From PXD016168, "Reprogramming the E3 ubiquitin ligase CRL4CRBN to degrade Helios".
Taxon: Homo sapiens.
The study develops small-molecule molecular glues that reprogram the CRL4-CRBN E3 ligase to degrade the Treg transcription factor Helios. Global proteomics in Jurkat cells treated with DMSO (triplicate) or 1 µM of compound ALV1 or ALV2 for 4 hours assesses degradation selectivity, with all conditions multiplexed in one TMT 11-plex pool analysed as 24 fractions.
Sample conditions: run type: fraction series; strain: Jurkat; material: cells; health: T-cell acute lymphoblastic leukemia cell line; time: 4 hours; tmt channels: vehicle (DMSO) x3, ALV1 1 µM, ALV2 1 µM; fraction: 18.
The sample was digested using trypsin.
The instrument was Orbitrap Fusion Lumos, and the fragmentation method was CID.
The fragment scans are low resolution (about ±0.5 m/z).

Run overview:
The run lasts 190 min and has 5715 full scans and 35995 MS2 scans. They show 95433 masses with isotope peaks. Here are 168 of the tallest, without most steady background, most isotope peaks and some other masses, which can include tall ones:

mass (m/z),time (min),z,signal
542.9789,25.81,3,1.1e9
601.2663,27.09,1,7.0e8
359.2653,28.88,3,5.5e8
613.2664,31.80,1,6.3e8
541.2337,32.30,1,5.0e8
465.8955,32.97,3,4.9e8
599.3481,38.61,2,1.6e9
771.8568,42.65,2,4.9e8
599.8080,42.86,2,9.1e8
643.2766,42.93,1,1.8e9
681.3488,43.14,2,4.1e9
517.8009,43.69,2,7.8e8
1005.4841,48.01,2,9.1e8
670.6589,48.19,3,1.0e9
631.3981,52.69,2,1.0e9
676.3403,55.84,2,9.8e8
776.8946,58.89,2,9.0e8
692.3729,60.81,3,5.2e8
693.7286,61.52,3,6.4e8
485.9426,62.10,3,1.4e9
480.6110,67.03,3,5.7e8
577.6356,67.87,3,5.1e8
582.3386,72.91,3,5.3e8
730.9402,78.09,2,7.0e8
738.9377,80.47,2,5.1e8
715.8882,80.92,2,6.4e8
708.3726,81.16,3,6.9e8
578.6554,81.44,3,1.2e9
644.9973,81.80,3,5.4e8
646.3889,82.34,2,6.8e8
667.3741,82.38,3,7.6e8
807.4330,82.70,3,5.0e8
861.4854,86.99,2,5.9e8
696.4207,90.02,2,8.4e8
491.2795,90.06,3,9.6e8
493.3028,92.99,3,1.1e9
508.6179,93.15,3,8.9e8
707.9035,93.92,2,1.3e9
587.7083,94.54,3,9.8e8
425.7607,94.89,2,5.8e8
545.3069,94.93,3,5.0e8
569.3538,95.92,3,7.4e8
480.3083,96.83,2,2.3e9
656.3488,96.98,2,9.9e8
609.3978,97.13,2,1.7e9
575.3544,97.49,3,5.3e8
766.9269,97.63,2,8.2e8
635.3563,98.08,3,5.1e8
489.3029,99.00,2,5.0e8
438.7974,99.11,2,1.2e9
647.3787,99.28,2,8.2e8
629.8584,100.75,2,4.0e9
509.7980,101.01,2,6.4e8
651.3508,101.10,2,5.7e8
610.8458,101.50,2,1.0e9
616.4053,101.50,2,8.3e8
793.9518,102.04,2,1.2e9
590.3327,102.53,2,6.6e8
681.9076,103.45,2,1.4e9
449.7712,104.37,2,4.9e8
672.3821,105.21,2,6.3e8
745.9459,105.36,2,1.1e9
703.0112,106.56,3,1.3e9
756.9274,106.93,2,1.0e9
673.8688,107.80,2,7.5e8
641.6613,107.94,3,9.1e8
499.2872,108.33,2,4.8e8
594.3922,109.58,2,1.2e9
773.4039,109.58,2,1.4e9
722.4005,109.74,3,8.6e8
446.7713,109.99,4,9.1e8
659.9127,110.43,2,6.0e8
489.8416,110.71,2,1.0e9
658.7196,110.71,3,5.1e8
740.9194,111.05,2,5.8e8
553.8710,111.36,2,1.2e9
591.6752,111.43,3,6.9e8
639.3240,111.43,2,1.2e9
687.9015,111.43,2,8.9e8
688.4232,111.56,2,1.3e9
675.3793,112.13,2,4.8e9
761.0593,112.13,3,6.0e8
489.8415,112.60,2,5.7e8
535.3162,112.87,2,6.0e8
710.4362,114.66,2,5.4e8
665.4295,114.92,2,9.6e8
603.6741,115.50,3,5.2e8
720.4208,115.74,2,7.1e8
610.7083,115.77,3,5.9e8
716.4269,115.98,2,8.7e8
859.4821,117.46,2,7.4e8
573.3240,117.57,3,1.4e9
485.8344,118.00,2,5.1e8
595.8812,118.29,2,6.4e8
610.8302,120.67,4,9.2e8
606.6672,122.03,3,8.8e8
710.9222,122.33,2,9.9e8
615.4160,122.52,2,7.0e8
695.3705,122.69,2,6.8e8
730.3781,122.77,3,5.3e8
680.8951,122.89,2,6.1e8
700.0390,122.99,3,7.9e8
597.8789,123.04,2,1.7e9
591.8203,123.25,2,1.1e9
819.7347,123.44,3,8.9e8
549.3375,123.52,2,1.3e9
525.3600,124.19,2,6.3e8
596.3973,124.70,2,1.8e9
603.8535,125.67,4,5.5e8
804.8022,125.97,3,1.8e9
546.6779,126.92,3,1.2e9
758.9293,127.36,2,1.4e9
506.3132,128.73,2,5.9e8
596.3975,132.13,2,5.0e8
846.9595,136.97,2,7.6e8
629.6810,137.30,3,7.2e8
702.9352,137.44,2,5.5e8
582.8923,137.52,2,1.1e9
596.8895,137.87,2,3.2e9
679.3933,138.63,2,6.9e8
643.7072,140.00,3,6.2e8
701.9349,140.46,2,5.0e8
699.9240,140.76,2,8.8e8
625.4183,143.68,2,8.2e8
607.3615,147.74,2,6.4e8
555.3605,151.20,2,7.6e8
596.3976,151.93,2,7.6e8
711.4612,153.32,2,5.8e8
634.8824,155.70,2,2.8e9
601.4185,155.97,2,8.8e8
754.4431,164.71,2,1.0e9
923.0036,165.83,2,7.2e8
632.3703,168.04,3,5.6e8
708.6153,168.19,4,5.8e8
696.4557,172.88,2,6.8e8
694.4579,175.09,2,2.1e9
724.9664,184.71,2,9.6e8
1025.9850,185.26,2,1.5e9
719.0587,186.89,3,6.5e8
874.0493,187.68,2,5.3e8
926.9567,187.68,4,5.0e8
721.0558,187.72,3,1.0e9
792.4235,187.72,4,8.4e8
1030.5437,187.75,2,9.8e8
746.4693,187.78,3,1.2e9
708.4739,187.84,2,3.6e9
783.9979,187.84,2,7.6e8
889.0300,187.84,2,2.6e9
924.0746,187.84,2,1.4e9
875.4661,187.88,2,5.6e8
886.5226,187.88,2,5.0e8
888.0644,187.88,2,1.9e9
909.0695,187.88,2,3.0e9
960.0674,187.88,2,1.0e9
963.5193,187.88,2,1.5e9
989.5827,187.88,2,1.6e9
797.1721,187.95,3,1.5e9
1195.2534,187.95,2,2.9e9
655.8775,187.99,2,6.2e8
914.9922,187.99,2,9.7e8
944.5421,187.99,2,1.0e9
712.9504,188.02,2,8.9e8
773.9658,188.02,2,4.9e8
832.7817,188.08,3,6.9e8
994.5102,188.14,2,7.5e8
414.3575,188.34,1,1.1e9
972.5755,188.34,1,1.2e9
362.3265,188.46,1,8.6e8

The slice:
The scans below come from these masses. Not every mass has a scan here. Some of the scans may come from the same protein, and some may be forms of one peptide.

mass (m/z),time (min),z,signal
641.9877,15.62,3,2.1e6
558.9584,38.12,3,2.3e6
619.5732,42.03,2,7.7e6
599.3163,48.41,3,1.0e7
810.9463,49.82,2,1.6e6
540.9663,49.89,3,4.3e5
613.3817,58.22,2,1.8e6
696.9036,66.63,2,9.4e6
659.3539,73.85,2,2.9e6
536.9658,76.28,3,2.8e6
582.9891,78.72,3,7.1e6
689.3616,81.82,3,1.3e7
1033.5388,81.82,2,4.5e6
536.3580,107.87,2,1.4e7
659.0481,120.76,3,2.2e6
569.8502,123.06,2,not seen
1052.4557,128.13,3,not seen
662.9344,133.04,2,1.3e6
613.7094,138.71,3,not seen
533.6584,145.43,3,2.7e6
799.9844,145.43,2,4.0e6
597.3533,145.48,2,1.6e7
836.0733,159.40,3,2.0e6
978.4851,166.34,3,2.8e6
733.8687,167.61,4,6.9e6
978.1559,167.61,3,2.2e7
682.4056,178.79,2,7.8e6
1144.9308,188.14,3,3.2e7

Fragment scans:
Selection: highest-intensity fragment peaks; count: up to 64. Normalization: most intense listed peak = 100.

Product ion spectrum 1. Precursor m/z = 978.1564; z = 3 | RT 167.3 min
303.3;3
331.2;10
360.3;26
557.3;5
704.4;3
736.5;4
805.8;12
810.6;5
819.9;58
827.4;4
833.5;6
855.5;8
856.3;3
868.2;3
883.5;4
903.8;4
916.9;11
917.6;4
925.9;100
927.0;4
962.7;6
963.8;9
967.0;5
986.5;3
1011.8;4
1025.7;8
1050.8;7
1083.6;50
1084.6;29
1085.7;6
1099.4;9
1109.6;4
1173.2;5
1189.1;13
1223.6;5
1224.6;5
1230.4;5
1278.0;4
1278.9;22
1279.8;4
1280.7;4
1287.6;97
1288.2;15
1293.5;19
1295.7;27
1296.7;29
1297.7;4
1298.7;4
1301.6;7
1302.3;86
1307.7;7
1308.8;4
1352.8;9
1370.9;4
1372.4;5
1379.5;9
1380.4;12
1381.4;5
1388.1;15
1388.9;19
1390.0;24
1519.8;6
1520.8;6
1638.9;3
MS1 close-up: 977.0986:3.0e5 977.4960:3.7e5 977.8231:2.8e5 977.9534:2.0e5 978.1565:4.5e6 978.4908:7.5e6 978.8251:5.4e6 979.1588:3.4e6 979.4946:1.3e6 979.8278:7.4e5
Peak labels: 360.3 -> y3 | 736.5 -> y6 | 883.5 -> y7 | 1083.6 -> y9 | 1295.7 -> y11 | 855.5 -> y13++ | 1050.8 -> y16++ | 1301.6 -> y20++ | 331.2 -> b1 | 557.3 -> b3 | 704.4 -> b4 | 833.5 -> b5 | 962.7 -> b6 | 1109.6 -> b7 | 1223.6 -> b8 | 819.9 -> b10++ | 925.9 -> b12++ | 1025.7 -> b14++ | 1099.4 -> b15++ | 1287.6 -> b18++ | 1379.5 -> b20++ | 810.6 -> b10-H2O++ | 1370.9 -> b20-H2O++ | 916.9 -> b12-H2O++ or b12-NH3++ | 1084.6 -> y9 M+1 | 1224.6 -> b8 M+1
Candidate: [+229.1629]-TPEFEEFNGK[+229.1629]PDSLFFNDGQR
Est. probability: 0.99
Lower-ranked matches: -
From: Anoctamin-6 (ANO6, Q4KMQ2)

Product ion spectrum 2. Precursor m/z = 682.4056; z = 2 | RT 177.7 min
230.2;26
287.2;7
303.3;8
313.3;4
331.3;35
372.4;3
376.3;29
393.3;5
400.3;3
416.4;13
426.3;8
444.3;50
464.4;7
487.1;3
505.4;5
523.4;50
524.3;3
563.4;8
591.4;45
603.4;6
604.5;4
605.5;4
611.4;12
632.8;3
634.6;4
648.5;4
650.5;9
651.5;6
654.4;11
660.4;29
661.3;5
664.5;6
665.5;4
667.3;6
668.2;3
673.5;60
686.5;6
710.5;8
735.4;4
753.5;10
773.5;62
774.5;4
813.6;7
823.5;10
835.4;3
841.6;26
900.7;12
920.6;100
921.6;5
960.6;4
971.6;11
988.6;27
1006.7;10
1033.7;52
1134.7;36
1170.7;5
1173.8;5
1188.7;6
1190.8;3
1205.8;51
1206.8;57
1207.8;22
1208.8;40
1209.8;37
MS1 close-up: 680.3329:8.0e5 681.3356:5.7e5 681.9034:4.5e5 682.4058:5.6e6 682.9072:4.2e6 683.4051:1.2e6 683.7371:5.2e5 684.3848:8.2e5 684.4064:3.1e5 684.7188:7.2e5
Peak labels: 376.3 -> y1 | 523.4 -> y2 | 686.5 -> y3 | 773.5 -> y4 | 920.6 -> y5 | 1033.7 -> y6 | 331.3 -> b1 | 444.3 -> b2 | 591.4 -> b3 | 841.6 -> b5 | 988.6 -> b6 | 505.4 -> y2-H2O | 426.3 -> b2-H2O | 660.4 -> b4-H2O | 823.5 -> b5-H2O | 971.6 -> b6-NH3 | 303.3 -> a1 | 416.4 -> a2 | 563.4 -> a3 | 650.5 -> a4 | 813.6 -> a5 | 960.6 -> a6 | 673.5 -> parent-H2O++ | 524.3 -> y2 M+1 | 661.3 -> b4-H2O M+1 | 774.5 -> y4 M+1 | 921.6 -> y5 M+1
Candidate: [+229.1629]-TIFSYFK[+229.1629]
Est. probability: 0.99
Lower-ranked matches: -
From: Probable ATP-dependent RNA helicase DDX41 (DDX41, Q9UJV9)

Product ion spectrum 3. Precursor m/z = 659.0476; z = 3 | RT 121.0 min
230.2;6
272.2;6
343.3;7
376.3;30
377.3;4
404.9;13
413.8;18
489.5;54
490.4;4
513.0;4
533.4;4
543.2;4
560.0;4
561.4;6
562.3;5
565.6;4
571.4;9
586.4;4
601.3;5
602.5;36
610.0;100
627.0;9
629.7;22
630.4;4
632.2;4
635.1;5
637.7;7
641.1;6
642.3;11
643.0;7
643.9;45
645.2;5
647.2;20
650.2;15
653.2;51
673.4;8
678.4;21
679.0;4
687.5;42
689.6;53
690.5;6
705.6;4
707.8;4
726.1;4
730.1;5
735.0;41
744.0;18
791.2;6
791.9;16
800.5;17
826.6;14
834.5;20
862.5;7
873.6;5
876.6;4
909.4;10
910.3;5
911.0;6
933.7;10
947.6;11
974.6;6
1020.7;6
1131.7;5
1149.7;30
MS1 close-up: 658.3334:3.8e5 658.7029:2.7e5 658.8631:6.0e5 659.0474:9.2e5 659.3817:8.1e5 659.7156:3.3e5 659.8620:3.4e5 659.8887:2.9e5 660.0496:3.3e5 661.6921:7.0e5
Peak labels: 376.3 -> y1 | 489.5 -> y2 | 602.5 -> y3 | 689.6 -> y4 | 826.6 -> y5 | 413.8 -> y5++ | 571.4 -> y8++ | 561.4 -> b3 | 705.6 -> b5 | 834.5 -> b6 | 933.7 -> b7 | 1020.7 -> b8 | 1149.7 -> b9 | 643.9 -> b10++ | 744.0 -> b12++ | 627.0 -> y9-H2O++ | 1131.7 -> b9-H2O | 678.4 -> b11-H2O++ | 735.0 -> b12-H2O++ | 533.4 -> a3 | 687.5 -> b11++ or b5-H2O | 653.2 -> parent-H2O+++ | 490.4 -> y2 M+1 | 690.5 -> y4 M+1
Candidate: [+229.1629]-FAIGSQ[+0.9840]VSEHSIIK[+229.1629]
Est. probability: 0.95
Lower-ranked matches: -
From: DNA replication licensing factor MCM5 (MCM5, P33992)

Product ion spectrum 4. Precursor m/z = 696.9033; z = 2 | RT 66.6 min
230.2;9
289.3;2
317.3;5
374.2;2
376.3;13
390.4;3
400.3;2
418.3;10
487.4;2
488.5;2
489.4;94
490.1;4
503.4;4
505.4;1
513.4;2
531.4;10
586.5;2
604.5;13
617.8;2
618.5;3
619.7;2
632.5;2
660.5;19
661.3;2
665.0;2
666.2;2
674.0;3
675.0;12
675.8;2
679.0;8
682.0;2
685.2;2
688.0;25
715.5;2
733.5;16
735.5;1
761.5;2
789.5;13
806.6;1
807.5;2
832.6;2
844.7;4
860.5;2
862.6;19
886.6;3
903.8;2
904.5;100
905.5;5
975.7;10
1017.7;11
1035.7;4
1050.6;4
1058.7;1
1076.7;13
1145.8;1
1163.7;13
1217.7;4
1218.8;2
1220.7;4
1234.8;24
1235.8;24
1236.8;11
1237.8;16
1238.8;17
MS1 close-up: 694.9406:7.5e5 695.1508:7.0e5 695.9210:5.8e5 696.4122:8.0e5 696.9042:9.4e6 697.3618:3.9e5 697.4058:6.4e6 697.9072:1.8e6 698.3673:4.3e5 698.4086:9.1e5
Peak labels: 376.3 -> y1 | 489.4 -> y2 | 604.5 -> y3 | 733.5 -> y4 | 862.6 -> y5 | 975.7 -> y6 | 1076.7 -> y7 | 317.3 -> b1 | 418.3 -> b2 | 531.4 -> b3 | 660.5 -> b4 | 789.5 -> b5 | 904.5 -> b6 | 1017.7 -> b7 | 715.5 -> y4-H2O | 844.7 -> y5-H2O | 886.6 -> b6-H2O | 390.4 -> a2 | 503.4 -> a3 | 632.5 -> a4 | 688.0 -> parent-H2O++ | 661.3 -> b4 M+1 | 905.5 -> b6 M+1
Candidate: [+229.1629]-STIEEDLK[+229.1629]
Est. probability: 0.99
Lower-ranked matches: -
From: Signal-induced proliferation-associated 1-like protein 1 (SIPA1L1, O43166)

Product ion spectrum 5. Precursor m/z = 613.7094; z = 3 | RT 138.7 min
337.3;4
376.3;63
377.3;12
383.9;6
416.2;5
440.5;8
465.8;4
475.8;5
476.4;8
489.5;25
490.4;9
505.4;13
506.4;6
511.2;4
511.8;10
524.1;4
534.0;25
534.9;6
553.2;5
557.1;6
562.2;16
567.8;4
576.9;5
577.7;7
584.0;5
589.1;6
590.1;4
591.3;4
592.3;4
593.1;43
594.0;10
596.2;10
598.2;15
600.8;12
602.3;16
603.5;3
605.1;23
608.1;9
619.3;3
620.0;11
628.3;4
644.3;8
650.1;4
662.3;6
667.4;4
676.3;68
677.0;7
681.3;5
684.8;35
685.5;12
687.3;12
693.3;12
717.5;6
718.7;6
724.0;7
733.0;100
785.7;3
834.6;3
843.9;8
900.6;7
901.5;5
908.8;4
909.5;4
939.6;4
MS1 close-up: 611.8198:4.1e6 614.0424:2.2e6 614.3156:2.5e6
Peak labels: 376.3 -> y1 | 489.5 -> y2 | 602.3 -> y3 | 717.5 -> y4 | 440.5 -> b6++ | 562.2 -> b9++ | 676.3 -> b11++ | 377.3 -> y1 M+1 | 490.4 -> y2 M+1 | 603.5 -> y3 M+1
Candidate: [+229.1629]-HNTALLAATDLLK[+229.1629]
Est. probability: 0.65
Lower-ranked matches: -
From: Ubiquinone biosynthesis monooxygenase COQ6, mitochondrial (COQ6, Q9Y2Z9), if the peptide is right

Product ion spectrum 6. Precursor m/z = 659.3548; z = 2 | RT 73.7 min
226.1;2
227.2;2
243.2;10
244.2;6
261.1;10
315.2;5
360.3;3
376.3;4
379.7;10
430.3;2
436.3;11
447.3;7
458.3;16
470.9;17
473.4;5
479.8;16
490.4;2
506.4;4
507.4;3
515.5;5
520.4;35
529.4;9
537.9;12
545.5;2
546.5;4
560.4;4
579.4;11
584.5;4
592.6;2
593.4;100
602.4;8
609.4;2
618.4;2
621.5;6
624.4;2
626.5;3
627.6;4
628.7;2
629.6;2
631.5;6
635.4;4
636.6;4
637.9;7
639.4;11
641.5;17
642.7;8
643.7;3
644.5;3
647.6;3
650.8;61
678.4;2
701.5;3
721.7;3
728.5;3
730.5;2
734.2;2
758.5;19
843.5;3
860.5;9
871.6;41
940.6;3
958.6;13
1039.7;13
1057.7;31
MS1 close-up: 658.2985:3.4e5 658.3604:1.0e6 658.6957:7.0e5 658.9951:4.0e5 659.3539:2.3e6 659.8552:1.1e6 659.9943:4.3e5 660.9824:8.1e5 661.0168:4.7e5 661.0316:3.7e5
Peak labels: 261.1 -> y2 | 360.3 -> y3 | 447.3 -> y4 | 560.4 -> y5 | 860.5 -> y7 | 458.3 -> b2 | 621.5 -> b3 | 758.5 -> b4 | 379.7 -> b4++ | 871.6 -> b5 | 436.3 -> b5++ | 958.6 -> b6 | 1057.7 -> b7 | 529.4 -> b7++ | 243.2 -> y2-H2O | 940.6 -> b6-H2O | 1039.7 -> b7-H2O | 520.4 -> b7-H2O++ | 315.2 -> a1 | 593.4 -> a3 | 650.8 -> parent-H2O++
Candidate: [+229.1629]-LDYHISVQN
Est. probability: 0.99
Lower-ranked matches: -
From: ATP synthase peripheral stalk subunit b, mitochondrial (ATP5PB, P24539)

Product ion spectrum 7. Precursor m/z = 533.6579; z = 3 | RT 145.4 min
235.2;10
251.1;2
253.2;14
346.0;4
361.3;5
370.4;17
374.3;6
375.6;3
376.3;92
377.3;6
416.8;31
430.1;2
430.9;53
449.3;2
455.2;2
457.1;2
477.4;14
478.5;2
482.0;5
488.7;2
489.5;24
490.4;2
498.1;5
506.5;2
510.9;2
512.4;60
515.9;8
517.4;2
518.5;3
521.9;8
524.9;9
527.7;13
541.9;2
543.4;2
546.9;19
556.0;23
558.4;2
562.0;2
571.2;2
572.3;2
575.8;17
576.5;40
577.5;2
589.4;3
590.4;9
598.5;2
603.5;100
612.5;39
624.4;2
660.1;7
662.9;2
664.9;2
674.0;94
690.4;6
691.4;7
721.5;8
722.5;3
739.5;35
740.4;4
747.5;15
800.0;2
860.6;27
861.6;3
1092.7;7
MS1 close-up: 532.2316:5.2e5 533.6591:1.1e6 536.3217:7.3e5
Peak labels: 376.3 -> y1 | 489.5 -> y2 | 576.5 -> y3 | 739.5 -> y4 | 370.4 -> y4++ | 543.4 -> b3 | 690.4 -> b4 | 747.5 -> b5 | 374.3 -> b5++ | 860.6 -> b6 | 430.9 -> b6++ | 512.4 -> b7++ | 556.0 -> b8++ | 612.5 -> b9++ | 721.5 -> y4-H2O | 1092.7 -> b8-H2O | 546.9 -> b8-H2O++ | 603.5 -> b9-H2O++ | 527.7 -> parent-H2O+++ | 377.3 -> y1 M+1 | 490.4 -> y2 M+1 | 577.5 -> y3 M+1 | 740.4 -> y4 M+1 | 861.6 -> b6 M+1
Candidate: [+229.1629]-VTIM[+15.9949]GIYSIK[+229.1629]
Est. probability: 0.99
Lower-ranked matches: -
From: DNA replication licensing factor MCM5 (MCM5, P33992)

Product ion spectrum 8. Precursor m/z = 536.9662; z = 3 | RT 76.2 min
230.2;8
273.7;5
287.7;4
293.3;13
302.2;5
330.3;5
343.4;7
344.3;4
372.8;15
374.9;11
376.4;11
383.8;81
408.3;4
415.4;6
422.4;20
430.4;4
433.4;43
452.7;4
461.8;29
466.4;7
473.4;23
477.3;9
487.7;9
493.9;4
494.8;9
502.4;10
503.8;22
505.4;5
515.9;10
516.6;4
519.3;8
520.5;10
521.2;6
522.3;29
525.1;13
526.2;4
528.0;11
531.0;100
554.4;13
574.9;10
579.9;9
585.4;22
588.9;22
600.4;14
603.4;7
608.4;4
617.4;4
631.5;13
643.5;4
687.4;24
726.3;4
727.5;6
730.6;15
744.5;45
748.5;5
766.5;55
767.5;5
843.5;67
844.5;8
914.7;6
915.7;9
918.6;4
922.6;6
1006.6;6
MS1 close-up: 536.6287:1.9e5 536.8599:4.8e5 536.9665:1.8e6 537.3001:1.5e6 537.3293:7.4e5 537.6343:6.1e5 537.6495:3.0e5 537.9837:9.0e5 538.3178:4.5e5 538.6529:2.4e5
Peak labels: 376.4 -> y1 | 433.4 -> y2 | 502.4 -> y3 | 603.4 -> y4 | 302.2 -> y4++ | 766.5 -> y5 | 383.8 -> y5++ | 922.6 -> y7 | 461.8 -> y7++ | 477.3 -> b2 | 687.4 -> b4 | 744.5 -> b5 | 372.8 -> b5++ | 843.5 -> b6 | 422.4 -> b6++ | 1006.6 -> b7 | 503.8 -> b7++ | 554.4 -> b8++ | 588.9 -> b9++ | 617.4 -> b10++ | 415.4 -> y2-H2O | 585.4 -> y4-H2O | 374.9 -> y5-H2O++ | 494.8 -> b7-H2O++ | 579.9 -> b9-H2O++ | 608.4 -> b10-H2O++ | 531.0 -> parent-H2O+++ | 767.5 -> y5 M+1 | 844.5 -> b6 M+1
Candidate: [+229.1629]-C[+57.0215]SPIGVYTS[-18.0106]GK[+229.1629]
Est. probability: 0.55
Lower-ranked matches: [+229.1629]-C[+57.0215]SPIGVYT[-18.0106]SGK[+229.1629], 0.35
Too few site-determining ions to place the modification firmly.
From: DNA replication licensing factor MCM5 (MCM5, P33992)

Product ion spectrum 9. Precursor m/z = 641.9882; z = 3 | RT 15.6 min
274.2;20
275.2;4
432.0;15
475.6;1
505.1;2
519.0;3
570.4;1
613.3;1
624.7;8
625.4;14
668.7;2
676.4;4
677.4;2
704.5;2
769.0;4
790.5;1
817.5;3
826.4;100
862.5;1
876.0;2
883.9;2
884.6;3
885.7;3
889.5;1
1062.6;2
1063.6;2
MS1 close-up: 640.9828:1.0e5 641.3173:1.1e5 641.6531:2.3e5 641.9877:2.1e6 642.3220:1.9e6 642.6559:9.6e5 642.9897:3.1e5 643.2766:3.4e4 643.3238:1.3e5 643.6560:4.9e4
Peak labels: 274.2 -> y2 | 676.4 -> y6 | 1062.6 -> y10 | 432.0 -> b3++ | 519.0 -> b5++ | 624.7 -> b7++ | 677.4 -> y6 M+1
Candidate: [+229.1629]-K[+229.1629]C[+57.0215]DSSPDSAEDVR
Est. probability: 0.99
Lower-ranked matches: -
From: Alpha-2-HS-glycoprotein (AHSG, P12763, Bos taurus), a common contaminant

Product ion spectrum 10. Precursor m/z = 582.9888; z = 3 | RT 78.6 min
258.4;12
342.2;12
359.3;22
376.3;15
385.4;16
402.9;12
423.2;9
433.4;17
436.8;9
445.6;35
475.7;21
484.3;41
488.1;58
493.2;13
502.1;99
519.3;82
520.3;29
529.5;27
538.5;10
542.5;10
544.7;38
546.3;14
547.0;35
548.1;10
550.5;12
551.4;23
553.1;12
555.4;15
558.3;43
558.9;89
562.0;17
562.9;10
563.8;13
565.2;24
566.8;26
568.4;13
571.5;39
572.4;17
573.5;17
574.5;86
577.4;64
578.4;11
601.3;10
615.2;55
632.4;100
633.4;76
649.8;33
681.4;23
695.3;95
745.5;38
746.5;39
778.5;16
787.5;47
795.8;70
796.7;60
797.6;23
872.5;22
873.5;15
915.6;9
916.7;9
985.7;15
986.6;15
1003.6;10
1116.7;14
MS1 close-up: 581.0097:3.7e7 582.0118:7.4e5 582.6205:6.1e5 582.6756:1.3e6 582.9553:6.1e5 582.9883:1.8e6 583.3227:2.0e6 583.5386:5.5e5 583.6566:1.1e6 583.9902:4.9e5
Peak labels: 359.3 -> y3 | 519.3 -> y4 | 632.4 -> y5 | 745.5 -> y6 | 915.6 -> y8 | 681.4 -> y12++ | 258.4 -> b2++ | 445.6 -> b6++ | 502.1 -> b7++ | 558.3 -> b8++ | 615.2 -> b9++ | 695.3 -> b10++ | 342.2 -> y3-NH3 | 555.4 -> b3-NH3 | 577.4 -> parent-H2O+++ | 520.3 -> y4 M+1
Candidate: [+229.1629]-REGPYGLIIC[+57.0215]PSR
Est. probability: 0.99
Lower-ranked matches: -
From: Probable ATP-dependent RNA helicase DDX41 (DDX41, Q9UJV9)

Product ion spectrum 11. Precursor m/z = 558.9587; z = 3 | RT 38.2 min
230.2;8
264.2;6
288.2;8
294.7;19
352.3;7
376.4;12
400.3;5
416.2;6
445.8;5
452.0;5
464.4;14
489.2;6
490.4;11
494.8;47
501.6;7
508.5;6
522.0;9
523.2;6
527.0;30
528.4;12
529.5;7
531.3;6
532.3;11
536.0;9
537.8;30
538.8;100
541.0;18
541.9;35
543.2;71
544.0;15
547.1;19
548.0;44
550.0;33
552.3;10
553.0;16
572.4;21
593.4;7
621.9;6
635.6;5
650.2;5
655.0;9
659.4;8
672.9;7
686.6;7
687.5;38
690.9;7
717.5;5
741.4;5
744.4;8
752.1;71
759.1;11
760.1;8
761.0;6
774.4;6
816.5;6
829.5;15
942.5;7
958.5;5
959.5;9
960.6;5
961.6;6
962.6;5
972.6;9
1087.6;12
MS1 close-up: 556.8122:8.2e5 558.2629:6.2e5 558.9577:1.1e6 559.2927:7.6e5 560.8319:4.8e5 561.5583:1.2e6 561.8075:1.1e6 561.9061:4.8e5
Peak labels: no ion series assigned
Candidate: no confident match

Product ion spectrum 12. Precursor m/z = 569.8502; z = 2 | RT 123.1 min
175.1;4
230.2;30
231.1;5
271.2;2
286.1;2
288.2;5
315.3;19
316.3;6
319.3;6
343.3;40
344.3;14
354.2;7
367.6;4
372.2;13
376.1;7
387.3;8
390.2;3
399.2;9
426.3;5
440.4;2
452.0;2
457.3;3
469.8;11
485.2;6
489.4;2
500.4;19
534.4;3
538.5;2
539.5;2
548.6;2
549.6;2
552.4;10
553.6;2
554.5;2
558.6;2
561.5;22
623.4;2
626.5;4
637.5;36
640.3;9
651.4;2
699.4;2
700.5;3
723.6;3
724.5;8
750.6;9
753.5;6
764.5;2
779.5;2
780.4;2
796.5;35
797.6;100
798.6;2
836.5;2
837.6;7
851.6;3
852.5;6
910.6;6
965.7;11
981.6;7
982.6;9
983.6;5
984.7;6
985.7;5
Peak labels: 175.1 -> y1 | 699.4 -> y5 | 796.5 -> y6 | 343.3 -> b1 | 440.4 -> b2 | 723.6 -> b4 | 836.5 -> b5 | 286.1 -> y2-NH3 | 779.5 -> y6-NH3 | 315.3 -> a1 | 399.2 -> y3-NH3 or y6++
Candidate: [+229.1629]-LPPWLQR
Est. probability: 0.55
Lower-ranked matches: -
From: Probable RNA/DNA demethylase ALKBH6 (ALKBH6, Q3KRA9), if the peptide is right

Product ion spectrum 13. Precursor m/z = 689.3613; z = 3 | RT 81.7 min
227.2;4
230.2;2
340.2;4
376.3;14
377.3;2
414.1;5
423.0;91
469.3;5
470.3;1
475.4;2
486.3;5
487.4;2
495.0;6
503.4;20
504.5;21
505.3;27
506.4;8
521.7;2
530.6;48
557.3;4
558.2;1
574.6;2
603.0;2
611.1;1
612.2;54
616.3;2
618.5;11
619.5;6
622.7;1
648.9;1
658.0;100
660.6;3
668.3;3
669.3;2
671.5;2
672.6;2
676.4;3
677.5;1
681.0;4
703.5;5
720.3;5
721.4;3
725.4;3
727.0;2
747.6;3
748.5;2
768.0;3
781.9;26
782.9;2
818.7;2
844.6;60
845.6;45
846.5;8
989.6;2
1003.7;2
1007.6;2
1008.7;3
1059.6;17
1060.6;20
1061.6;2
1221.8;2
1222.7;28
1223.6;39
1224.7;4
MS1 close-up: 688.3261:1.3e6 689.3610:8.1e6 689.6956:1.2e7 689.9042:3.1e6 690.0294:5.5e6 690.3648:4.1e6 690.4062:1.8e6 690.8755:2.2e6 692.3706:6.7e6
Peak labels: 376.3 -> y1 | 505.3 -> y2 | 618.5 -> y3 | 747.6 -> y4 | 844.6 -> y5 | 423.0 -> y5++ | 504.5 -> y6++ | 503.4 -> b3 | 671.5 -> b5 | 495.0 -> b8++ | 1059.6 -> b9 | 530.6 -> b9++ | 1222.7 -> b10 | 612.2 -> b10++ | 660.6 -> b11++ | 1060.6 -> y7-H2O | 377.3 -> y1 M+1 | 506.4 -> y2 M+1 | 619.5 -> y3 M+1 | 748.5 -> y4 M+1 | 1061.6 -> y7-H2O M+1
Candidate: [+229.1629]-SSVPASDDAYPEIEK[+229.1629]
Est. probability: 0.99
Lower-ranked matches: -
From: Securin (PTTG1, O95997) (or a close relative)

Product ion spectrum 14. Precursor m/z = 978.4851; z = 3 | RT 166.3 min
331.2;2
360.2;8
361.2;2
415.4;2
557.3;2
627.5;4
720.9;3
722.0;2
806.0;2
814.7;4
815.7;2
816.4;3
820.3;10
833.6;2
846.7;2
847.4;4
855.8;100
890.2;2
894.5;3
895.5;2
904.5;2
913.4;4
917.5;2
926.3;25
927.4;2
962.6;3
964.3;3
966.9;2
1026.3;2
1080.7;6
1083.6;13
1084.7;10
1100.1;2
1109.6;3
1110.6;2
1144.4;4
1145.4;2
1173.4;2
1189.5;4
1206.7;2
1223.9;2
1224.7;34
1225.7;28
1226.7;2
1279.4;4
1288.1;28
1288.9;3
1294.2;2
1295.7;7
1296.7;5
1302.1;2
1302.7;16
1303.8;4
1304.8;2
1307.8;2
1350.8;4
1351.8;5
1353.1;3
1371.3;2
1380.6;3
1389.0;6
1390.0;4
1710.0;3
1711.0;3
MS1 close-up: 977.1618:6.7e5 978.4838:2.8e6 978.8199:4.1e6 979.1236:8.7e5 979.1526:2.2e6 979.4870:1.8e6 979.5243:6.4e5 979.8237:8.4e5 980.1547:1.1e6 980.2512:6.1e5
Compared with scan 1, this peptide measures about 0.99 Da heavier. Shared peaks include scan 1's b6, b7, b10++, b12++, y3, y9, y11 and y13++.
Peak labels: 360.2 -> y3 | 1083.6 -> y9 | 1295.7 -> y11 | 1710.0 -> y13 | 855.8 -> y13++ | 913.4 -> y14++ | 1302.1 -> y20++ | 331.2 -> b1 | 557.3 -> b3 | 833.6 -> b5 | 962.6 -> b6 | 1109.6 -> b7 | 1224.7 -> b8 | 820.3 -> b10++ | 926.3 -> b12++ | 1173.4 -> b16++ | 1288.1 -> b18++ | 846.7 -> y13-H2O++ | 361.2 -> y3 M+1 | 1084.7 -> y9 M+1 | 1110.6 -> b7 M+1 | 1225.7 -> b8 M+1 | 1296.7 -> y11 M+1 | 1711.0 -> y13 M+1
Candidate: [+229.1629]-TPEFEEFN[+0.9840]GK[+229.1629]PDSLFFNDGQR
Est. probability: 0.95
Lower-ranked matches: -
From: Anoctamin-6 (ANO6, Q4KMQ2)

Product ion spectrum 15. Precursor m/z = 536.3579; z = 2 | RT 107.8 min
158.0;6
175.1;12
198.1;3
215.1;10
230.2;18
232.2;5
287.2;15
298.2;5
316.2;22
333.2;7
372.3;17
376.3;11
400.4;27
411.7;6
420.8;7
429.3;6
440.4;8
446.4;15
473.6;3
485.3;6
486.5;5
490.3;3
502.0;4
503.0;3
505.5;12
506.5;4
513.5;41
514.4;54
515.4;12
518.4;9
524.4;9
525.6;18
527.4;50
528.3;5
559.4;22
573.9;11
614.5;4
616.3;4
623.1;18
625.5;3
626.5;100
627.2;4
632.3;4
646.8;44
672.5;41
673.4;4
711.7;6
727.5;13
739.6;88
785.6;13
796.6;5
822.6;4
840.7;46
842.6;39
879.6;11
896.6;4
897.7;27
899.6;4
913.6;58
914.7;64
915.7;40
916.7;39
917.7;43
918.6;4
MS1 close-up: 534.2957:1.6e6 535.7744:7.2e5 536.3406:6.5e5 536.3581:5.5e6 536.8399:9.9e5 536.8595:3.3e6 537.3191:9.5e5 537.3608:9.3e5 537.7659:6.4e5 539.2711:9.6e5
Peak labels: 175.1 -> y1 | 232.2 -> y2 | 333.2 -> y3 | 446.4 -> y4 | 559.4 -> y5 | 672.5 -> y6 | 785.6 -> y7 | 287.2 -> b1 | 400.4 -> b2 | 513.5 -> b3 | 626.5 -> b4 | 739.6 -> b5 | 840.7 -> b6 | 897.7 -> b7 | 316.2 -> y3-NH3 | 429.3 -> y4-NH3 | 822.6 -> b6-H2O | 879.6 -> b7-H2O | 372.3 -> a2 | 711.7 -> a5 | 527.4 -> parent-H2O++ | 673.4 -> y6 M+1
Candidate: [+229.1629]-GILLITGR
Est. probability: 0.99
Lower-ranked matches: -
From: Glycogen debranching enzyme (AGL, P35573)

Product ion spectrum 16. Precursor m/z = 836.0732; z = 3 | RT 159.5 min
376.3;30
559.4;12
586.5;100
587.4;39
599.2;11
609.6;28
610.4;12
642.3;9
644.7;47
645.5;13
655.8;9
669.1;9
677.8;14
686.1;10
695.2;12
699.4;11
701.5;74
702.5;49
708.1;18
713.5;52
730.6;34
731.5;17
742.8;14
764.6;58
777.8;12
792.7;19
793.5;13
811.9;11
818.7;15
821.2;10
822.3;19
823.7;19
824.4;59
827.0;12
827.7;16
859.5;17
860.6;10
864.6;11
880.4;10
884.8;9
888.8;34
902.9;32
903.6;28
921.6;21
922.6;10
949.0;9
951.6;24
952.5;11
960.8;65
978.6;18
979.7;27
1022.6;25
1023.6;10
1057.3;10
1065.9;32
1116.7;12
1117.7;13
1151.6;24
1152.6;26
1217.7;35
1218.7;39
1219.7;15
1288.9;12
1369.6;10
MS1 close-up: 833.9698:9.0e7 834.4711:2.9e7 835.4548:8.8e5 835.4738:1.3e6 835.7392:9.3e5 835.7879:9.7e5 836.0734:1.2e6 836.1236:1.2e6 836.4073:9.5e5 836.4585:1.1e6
Peak labels: no ion series assigned
Candidate: no peptide assigned

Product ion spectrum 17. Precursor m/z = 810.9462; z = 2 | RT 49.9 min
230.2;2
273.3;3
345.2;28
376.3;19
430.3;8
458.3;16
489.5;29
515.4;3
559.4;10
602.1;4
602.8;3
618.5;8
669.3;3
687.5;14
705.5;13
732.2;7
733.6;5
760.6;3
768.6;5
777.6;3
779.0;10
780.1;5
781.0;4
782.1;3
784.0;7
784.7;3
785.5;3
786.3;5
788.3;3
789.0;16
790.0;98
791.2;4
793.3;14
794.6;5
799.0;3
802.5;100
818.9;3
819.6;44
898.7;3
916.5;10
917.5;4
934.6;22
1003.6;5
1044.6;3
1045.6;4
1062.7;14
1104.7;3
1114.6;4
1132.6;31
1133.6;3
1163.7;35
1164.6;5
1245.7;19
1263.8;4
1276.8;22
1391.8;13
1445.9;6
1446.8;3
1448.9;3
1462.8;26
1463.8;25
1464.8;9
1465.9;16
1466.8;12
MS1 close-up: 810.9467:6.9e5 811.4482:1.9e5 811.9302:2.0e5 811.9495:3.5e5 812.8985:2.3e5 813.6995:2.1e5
Peak labels: 376.3 -> y1 | 489.5 -> y2 | 618.5 -> y3 | 705.5 -> y4 | 819.6 -> y5 | 934.6 -> y6 | 1062.7 -> y7 | 1163.7 -> y8 | 1276.8 -> y9 | 345.2 -> b1 | 458.3 -> b2 | 559.4 -> b3 | 687.5 -> b4 | 916.5 -> b6 | 1003.6 -> b7 | 1132.6 -> b8 | 1245.7 -> b9 | 1044.6 -> y7-H2O | 1045.6 -> y7-NH3 | 669.3 -> b4-H2O | 1114.6 -> b8-H2O | 430.3 -> a2 | 1133.6 -> b8 M+1 | 1164.6 -> y8 M+1
Candidate: [+229.1629]-DITQDNSELK[+229.1629]
Est. probability: 0.99
Lower-ranked matches: -
From: Transmembrane anterior posterior transformation protein 1 homolog (TAPT1, Q6NXT6)

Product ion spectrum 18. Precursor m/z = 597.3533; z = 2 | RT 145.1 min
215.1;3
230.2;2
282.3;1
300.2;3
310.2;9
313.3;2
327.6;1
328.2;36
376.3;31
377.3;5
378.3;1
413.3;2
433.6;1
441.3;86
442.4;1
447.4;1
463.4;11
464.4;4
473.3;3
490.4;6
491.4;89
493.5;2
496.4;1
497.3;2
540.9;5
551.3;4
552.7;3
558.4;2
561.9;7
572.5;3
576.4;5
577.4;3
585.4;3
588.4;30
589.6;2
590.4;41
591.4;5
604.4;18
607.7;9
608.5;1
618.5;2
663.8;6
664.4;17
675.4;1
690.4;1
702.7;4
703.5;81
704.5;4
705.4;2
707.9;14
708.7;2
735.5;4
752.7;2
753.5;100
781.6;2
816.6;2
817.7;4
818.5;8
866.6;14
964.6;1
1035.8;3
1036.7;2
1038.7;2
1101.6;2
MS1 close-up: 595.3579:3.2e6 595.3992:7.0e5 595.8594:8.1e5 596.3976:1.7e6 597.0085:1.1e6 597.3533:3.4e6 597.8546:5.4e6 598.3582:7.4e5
Peak labels: 376.3 -> y1 | 491.4 -> y2 | 590.4 -> y3 | 753.5 -> y4 | 866.6 -> y5 | 490.4 -> y6++ | 540.9 -> y7++ | 215.1 -> b2 | 328.2 -> b3 | 441.3 -> b4 | 604.4 -> b5 | 703.5 -> b6 | 818.5 -> b7 | 473.3 -> y2-H2O | 572.5 -> y3-H2O | 735.5 -> y4-H2O | 310.2 -> b3-H2O | 300.2 -> a3 | 413.3 -> a4 | 576.4 -> a5 | 588.4 -> parent-H2O++ | 442.4 -> b4 M+1 | 591.4 -> y3 M+1 | 704.5 -> b6 M+1
Candidate: [+42.0106]-ATLIYVDK[+229.1629]
Est. probability: 0.99
Lower-ranked matches: -
From: Securin (PTTG1, O95997) (or a close relative)

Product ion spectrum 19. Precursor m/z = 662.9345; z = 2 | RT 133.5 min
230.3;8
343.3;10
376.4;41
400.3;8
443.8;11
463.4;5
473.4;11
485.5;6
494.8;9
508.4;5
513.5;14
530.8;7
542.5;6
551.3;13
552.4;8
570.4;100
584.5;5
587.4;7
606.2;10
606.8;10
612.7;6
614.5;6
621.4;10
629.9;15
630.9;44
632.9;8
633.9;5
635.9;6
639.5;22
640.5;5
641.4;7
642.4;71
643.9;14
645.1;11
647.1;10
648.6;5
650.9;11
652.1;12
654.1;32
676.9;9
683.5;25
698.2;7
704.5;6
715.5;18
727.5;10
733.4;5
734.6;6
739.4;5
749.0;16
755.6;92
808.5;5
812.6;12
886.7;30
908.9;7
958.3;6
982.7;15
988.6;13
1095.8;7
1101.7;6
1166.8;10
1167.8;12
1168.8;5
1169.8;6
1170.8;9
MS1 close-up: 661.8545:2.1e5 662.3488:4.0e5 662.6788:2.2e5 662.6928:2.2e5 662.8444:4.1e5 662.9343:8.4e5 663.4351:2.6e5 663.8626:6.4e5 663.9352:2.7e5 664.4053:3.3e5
Peak labels: 376.4 -> y1 | 473.4 -> y2 | 570.4 -> y3 | 683.5 -> y4 | 812.6 -> y5 | 463.4 -> y6++ | 982.7 -> y7 | 343.3 -> b1 | 400.3 -> b2 | 513.5 -> b3 | 642.4 -> b4 | 755.6 -> b5 | 485.5 -> a3 | 614.5 -> a4 | 727.5 -> a5 | 654.1 -> parent-H2O++
Candidate: [+229.1629]-LGLEIPPK[+229.1629]
Est. probability: 0.99
Lower-ranked matches: -
From: Phosphatidylserine decarboxylase proenzyme, mitochondrial (PISD, Q9UG56)

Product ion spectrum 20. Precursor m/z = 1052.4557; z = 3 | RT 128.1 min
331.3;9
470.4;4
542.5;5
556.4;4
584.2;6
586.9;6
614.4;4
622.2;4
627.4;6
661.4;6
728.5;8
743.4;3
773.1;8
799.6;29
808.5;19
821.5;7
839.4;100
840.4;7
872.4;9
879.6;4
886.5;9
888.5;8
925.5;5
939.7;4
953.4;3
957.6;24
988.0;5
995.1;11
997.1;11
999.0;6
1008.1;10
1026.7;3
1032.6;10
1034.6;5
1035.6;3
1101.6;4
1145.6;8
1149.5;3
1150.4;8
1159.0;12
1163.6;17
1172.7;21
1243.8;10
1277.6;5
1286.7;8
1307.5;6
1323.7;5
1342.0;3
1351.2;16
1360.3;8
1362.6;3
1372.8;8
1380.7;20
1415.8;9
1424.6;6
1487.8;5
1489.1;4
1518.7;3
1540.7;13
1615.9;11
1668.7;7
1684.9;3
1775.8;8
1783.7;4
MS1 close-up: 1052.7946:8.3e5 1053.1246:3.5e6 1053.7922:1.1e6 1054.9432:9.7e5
Peak labels: 584.2 -> y4 | 839.4 -> y7 | 953.4 -> y8 | 1163.6 -> y10 | 1323.7 -> y11 | 1380.7 -> y12 | 1540.7 -> y13 | 1668.7 -> y15 | 1783.7 -> y16 | 331.3 -> b1 | 556.4 -> b4 | 627.4 -> b5 | 728.5 -> b6 | 799.6 -> b7 | 886.5 -> b8 | 957.6 -> b9 | 1172.7 -> b12 | 1243.8 -> b13 | 1372.8 -> b14 | 1487.8 -> b15 | 773.1 -> b16++ | 1615.9 -> b17 | 808.5 -> b17++ | 1775.8 -> b18 | 888.5 -> b18++ | 997.1 -> b20++ | 1159.0 -> b23++ | 1286.7 -> b26++ | 1360.3 -> b27++ | 1424.6 -> b28++ | 821.5 -> y7-H2O | 1032.6 -> y9-H2O | 1145.6 -> y10-H2O | 1362.6 -> y12-H2O | 939.7 -> b9-H2O | 1026.7 -> b10-H2O | 879.6 -> b18-H2O++ | 988.0 -> b20-H2O++ | 1150.4 -> b23-H2O++ | 1351.2 -> b27-H2O++ | 1415.8 -> b28-H2O++ | 840.4 -> y7 M+1
Candidate: [+229.1629]-TPGAATASASGAAEDGAC[+57.0215]GC[+57.0215]LPNPGTFEEC[+57.0215]
Est. probability: 0.99
Lower-ranked matches: -
From: Mitochondrial import receptor subunit TOM40 homolog (TOMM40, O96008)

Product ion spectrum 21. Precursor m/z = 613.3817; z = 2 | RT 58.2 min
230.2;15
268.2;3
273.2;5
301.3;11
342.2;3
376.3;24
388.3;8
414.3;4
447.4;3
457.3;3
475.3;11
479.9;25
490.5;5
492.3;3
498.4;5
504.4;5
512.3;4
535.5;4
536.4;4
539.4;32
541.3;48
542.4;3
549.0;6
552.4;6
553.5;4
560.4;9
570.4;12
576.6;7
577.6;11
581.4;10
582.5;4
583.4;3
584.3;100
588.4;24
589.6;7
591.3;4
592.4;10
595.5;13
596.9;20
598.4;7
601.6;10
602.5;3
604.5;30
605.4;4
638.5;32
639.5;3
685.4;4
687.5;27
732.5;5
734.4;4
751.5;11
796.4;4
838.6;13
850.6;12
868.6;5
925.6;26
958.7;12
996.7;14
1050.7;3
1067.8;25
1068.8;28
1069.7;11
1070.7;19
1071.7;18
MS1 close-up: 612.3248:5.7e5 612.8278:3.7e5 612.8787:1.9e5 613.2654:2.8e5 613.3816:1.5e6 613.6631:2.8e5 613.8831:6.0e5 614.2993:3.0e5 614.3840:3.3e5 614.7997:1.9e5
Peak labels: 376.3 -> y1 | 539.4 -> y2 | 638.5 -> y3 | 751.5 -> y4 | 838.6 -> y5 | 925.6 -> y6 | 301.3 -> b1 | 388.3 -> b2 | 475.3 -> b3 | 588.4 -> b4 | 687.5 -> b5 | 850.6 -> b6 | 457.3 -> b3-H2O | 570.4 -> b4-H2O | 273.2 -> a1 | 447.4 -> a3 | 560.4 -> a4 | 604.5 -> parent-H2O++ | 589.6 -> b4 M+1 | 639.5 -> y3 M+1
Candidate: [+229.1629]-ASSIVYK[+229.1629]
Est. probability: 0.99
Lower-ranked matches: -
From: T-cell surface glycoprotein CD4 (CD4, P01730)

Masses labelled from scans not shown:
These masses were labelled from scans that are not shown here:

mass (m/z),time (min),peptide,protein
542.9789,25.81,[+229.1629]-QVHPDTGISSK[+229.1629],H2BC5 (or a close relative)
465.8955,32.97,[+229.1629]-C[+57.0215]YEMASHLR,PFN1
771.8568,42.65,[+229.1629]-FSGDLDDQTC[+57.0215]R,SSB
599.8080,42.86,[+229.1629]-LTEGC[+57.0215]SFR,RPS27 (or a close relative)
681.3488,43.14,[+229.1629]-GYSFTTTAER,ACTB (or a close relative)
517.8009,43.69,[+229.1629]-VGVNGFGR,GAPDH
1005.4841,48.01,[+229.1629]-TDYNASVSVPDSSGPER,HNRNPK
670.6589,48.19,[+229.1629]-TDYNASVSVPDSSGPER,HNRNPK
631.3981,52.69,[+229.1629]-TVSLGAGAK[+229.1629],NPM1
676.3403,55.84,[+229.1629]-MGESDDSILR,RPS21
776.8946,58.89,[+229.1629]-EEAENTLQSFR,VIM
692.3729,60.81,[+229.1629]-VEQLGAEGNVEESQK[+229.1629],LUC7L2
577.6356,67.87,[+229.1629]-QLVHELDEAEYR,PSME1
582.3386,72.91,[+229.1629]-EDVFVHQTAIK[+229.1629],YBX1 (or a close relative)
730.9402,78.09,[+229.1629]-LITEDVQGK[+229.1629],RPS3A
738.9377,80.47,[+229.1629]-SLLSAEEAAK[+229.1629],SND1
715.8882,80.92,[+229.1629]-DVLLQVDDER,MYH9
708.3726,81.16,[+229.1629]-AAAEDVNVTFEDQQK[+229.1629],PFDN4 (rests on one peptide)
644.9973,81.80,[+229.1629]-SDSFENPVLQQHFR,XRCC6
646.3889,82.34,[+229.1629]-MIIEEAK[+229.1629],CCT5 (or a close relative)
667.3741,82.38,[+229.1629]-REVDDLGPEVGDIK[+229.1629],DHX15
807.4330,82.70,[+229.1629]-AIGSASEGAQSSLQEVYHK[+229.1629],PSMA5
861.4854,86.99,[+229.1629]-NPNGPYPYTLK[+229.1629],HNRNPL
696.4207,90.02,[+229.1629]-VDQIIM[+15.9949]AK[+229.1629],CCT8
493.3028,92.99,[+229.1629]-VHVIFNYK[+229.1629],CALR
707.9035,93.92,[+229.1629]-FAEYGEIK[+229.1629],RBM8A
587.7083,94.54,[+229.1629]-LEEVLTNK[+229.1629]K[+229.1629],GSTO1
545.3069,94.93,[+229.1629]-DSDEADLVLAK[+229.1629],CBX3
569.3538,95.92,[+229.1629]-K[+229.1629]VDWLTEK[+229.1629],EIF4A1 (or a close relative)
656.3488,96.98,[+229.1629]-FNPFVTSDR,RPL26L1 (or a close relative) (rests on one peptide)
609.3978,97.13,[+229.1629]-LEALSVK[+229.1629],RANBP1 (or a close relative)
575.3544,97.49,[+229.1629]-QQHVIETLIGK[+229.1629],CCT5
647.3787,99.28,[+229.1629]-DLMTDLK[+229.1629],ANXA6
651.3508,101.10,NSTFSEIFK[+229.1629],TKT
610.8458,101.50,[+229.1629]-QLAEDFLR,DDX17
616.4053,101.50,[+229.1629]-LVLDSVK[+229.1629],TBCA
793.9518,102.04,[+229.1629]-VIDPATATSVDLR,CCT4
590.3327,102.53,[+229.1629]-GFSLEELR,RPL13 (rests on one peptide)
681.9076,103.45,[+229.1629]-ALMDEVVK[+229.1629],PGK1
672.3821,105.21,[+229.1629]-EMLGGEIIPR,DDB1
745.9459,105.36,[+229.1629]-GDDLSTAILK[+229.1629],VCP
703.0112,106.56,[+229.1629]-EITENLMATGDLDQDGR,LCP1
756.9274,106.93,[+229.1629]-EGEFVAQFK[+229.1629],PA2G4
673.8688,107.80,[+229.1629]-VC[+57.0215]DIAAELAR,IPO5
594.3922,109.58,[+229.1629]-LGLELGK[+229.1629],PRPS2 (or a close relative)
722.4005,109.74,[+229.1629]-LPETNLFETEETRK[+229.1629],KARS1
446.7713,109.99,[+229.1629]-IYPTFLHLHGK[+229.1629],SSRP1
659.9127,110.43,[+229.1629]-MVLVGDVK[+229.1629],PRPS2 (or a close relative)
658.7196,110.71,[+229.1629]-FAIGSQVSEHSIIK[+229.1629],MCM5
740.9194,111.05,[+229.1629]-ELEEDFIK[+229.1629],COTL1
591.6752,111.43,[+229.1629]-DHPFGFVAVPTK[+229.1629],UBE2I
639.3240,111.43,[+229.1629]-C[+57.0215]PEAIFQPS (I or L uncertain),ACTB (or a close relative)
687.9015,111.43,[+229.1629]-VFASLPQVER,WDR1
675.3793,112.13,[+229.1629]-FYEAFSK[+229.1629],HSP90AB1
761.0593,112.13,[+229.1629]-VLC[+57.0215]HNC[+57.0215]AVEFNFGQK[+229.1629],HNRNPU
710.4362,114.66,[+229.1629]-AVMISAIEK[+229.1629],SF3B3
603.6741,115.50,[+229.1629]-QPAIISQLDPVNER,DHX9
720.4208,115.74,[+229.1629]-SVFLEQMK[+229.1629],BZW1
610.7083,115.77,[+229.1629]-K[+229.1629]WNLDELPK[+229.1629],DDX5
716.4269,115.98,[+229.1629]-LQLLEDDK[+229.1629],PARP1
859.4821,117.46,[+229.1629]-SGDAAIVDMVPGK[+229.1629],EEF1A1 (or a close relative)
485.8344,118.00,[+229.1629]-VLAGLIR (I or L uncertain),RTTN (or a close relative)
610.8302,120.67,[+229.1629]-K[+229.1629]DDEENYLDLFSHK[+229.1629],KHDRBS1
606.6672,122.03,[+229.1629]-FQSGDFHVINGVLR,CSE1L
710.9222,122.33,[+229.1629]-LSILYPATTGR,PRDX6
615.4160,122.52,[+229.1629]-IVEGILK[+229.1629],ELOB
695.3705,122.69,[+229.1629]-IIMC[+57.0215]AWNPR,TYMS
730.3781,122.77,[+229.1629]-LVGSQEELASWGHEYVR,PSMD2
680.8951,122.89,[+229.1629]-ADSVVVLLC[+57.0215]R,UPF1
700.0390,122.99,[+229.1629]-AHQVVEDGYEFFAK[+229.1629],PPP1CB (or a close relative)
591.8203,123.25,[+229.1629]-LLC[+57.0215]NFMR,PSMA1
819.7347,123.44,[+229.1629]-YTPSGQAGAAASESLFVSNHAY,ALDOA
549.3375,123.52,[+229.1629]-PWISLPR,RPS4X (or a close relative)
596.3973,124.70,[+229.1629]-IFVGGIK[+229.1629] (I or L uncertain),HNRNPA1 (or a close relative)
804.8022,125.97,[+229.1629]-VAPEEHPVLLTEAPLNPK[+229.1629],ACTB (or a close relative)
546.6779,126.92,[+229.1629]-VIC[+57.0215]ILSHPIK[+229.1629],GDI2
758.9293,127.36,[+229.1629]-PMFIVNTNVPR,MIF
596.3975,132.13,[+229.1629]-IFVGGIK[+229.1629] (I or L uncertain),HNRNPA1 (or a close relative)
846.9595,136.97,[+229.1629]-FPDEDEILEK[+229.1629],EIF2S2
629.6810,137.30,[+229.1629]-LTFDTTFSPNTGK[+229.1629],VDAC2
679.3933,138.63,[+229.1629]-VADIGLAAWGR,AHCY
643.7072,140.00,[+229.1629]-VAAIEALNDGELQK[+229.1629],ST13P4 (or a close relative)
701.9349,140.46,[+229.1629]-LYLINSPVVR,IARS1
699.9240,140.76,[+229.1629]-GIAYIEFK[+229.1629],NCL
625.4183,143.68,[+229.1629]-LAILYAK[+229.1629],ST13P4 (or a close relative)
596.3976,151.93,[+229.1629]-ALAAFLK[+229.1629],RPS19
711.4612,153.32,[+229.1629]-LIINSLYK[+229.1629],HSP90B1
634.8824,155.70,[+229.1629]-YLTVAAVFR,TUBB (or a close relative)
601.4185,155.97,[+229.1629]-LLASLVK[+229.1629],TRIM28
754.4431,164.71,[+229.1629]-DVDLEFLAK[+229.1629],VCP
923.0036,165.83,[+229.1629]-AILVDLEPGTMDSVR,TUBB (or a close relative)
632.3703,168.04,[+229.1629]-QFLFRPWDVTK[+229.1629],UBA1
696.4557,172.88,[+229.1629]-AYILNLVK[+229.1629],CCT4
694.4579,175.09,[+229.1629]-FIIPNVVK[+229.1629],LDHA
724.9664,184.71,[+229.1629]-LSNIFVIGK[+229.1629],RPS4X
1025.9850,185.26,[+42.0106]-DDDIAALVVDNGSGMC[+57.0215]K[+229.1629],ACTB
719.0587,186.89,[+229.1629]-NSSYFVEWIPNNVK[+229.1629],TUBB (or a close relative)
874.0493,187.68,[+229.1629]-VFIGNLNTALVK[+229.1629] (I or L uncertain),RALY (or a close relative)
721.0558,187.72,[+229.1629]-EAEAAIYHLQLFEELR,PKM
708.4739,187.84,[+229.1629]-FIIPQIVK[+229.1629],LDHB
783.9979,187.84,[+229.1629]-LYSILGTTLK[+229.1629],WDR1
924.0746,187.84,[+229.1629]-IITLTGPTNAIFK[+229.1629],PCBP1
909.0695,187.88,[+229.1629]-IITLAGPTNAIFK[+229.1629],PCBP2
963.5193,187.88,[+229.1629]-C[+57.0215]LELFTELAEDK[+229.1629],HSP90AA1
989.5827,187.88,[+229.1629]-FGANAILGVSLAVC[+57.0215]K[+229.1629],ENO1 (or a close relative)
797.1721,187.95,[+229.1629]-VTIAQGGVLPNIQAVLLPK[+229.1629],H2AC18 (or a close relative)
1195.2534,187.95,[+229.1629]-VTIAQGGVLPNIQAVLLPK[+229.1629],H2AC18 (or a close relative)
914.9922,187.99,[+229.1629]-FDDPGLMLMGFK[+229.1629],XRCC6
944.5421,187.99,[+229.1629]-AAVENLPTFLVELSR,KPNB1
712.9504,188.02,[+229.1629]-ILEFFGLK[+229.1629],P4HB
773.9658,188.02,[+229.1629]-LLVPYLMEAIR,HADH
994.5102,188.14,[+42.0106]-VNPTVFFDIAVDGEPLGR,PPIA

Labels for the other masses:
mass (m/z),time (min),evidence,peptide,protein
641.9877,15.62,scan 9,[+229.1629]-K[+229.1629]C[+57.0215]DSSPDSAEDVR,"AHSG of Bos taurus, a contaminant"
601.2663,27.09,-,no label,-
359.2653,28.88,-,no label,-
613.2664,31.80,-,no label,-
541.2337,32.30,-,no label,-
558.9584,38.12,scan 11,no label,-
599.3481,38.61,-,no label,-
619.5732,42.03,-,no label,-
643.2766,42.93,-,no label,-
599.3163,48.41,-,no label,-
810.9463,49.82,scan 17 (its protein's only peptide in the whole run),[+229.1629]-DITQDNSELK[+229.1629],TAPT1 (rests on one peptide)
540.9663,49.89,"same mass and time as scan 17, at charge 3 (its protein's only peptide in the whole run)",[+229.1629]-DITQDNSELK[+229.1629],TAPT1 (rests on one peptide)
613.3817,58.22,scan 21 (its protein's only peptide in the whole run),[+229.1629]-ASSIVYK[+229.1629],CD4 (rests on one peptide)
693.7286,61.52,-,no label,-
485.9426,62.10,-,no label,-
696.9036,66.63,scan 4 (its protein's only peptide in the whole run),[+229.1629]-STIEEDLK[+229.1629],SIPA1L1 (rests on one peptide)
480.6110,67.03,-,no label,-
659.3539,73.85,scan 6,[+229.1629]-LDYHISVQN,ATP5PB
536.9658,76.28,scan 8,[+229.1629]-C[+57.0215]SPIGVYTS[-18.0106]GK[+229.1629] (site uncertain),MCM5
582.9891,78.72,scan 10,[+229.1629]-REGPYGLIIC[+57.0215]PSR,DDX41
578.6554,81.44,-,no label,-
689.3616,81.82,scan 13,[+229.1629]-SSVPASDDAYPEIEK[+229.1629],PTTG1 (or a close relative)
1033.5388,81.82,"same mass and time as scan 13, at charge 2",[+229.1629]-SSVPASDDAYPEIEK[+229.1629],PTTG1 (or a close relative)
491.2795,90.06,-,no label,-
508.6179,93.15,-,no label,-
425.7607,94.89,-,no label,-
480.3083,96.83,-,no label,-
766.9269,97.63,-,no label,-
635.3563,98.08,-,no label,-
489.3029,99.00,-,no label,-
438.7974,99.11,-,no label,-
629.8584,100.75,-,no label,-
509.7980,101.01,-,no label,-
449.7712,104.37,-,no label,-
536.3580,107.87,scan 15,[+229.1629]-GILLITGR,AGL
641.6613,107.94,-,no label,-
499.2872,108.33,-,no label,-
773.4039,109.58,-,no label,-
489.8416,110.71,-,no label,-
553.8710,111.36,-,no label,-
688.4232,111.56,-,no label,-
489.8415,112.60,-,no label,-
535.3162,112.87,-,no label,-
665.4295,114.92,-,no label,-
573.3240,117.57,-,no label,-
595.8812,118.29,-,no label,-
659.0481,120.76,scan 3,[+229.1629]-FAIGSQ[+0.9840]VSEHSIIK[+229.1629],MCM5
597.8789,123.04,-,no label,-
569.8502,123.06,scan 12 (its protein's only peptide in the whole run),[+229.1629]-LPPWLQR (uncertain),"ALKBH6, if the peptide is right (rests on one peptide)"
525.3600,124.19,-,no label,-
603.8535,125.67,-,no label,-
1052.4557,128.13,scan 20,[+229.1629]-TPGAATASASGAAEDGAC[+57.0215]GC[+57.0215]LPNPGTFEEC[+57.0215],TOMM40
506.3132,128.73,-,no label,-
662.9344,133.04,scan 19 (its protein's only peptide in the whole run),[+229.1629]-LGLEIPPK[+229.1629],PISD (rests on one peptide)
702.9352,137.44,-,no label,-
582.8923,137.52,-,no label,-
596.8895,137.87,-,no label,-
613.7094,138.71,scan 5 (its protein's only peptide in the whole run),[+229.1629]-HNTALLAATDLLK[+229.1629] (uncertain),"COQ6, if the peptide is right (rests on one peptide)"
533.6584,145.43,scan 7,[+229.1629]-VTIM[+15.9949]GIYSIK[+229.1629],MCM5
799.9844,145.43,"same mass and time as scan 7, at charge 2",[+229.1629]-VTIM[+15.9949]GIYSIK[+229.1629],MCM5
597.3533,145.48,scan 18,[+42.0106]-ATLIYVDK[+229.1629],PTTG1 (or a close relative)
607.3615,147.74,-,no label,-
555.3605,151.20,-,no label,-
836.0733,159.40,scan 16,no label,-
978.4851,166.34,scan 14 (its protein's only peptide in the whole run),[+229.1629]-TPEFEEFN[+0.9840]GK[+229.1629]PDSLFFNDGQR,ANO6 (rests on one peptide)
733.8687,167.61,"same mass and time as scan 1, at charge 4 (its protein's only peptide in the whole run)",[+229.1629]-TPEFEEFNGK[+229.1629]PDSLFFNDGQR,ANO6 (rests on one peptide)
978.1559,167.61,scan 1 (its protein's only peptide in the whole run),[+229.1629]-TPEFEEFNGK[+229.1629]PDSLFFNDGQR,ANO6 (rests on one peptide)
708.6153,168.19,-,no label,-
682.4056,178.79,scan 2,[+229.1629]-TIFSYFK[+229.1629],DDX41
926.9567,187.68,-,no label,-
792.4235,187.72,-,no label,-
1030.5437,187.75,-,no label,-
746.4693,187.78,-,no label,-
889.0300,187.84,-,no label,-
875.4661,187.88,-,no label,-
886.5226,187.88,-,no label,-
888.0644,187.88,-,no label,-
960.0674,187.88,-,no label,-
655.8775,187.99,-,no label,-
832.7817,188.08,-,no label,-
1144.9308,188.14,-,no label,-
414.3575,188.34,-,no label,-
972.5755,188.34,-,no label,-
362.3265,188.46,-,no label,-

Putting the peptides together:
- Scans 2 and 10: 2 peptides of Probable ATP-dependent RNA helicase DDX41 (DDX41, Q9UJV9). These scans cover residues 255-267 and 360-366 of its 622 residues.
- Scans 3, 7 and 8: 3 peptides of DNA replication licensing factor MCM5 (MCM5, P33992). These scans cover residues 263-272, 397-407 and 683-696 of its 734 residues.
- Scans 13 and 18: 2 peptides of Securin (PTTG1, O95997). These scans cover residues 2-9 and 102-116 of its 202 residues. Each could also come from a close relative.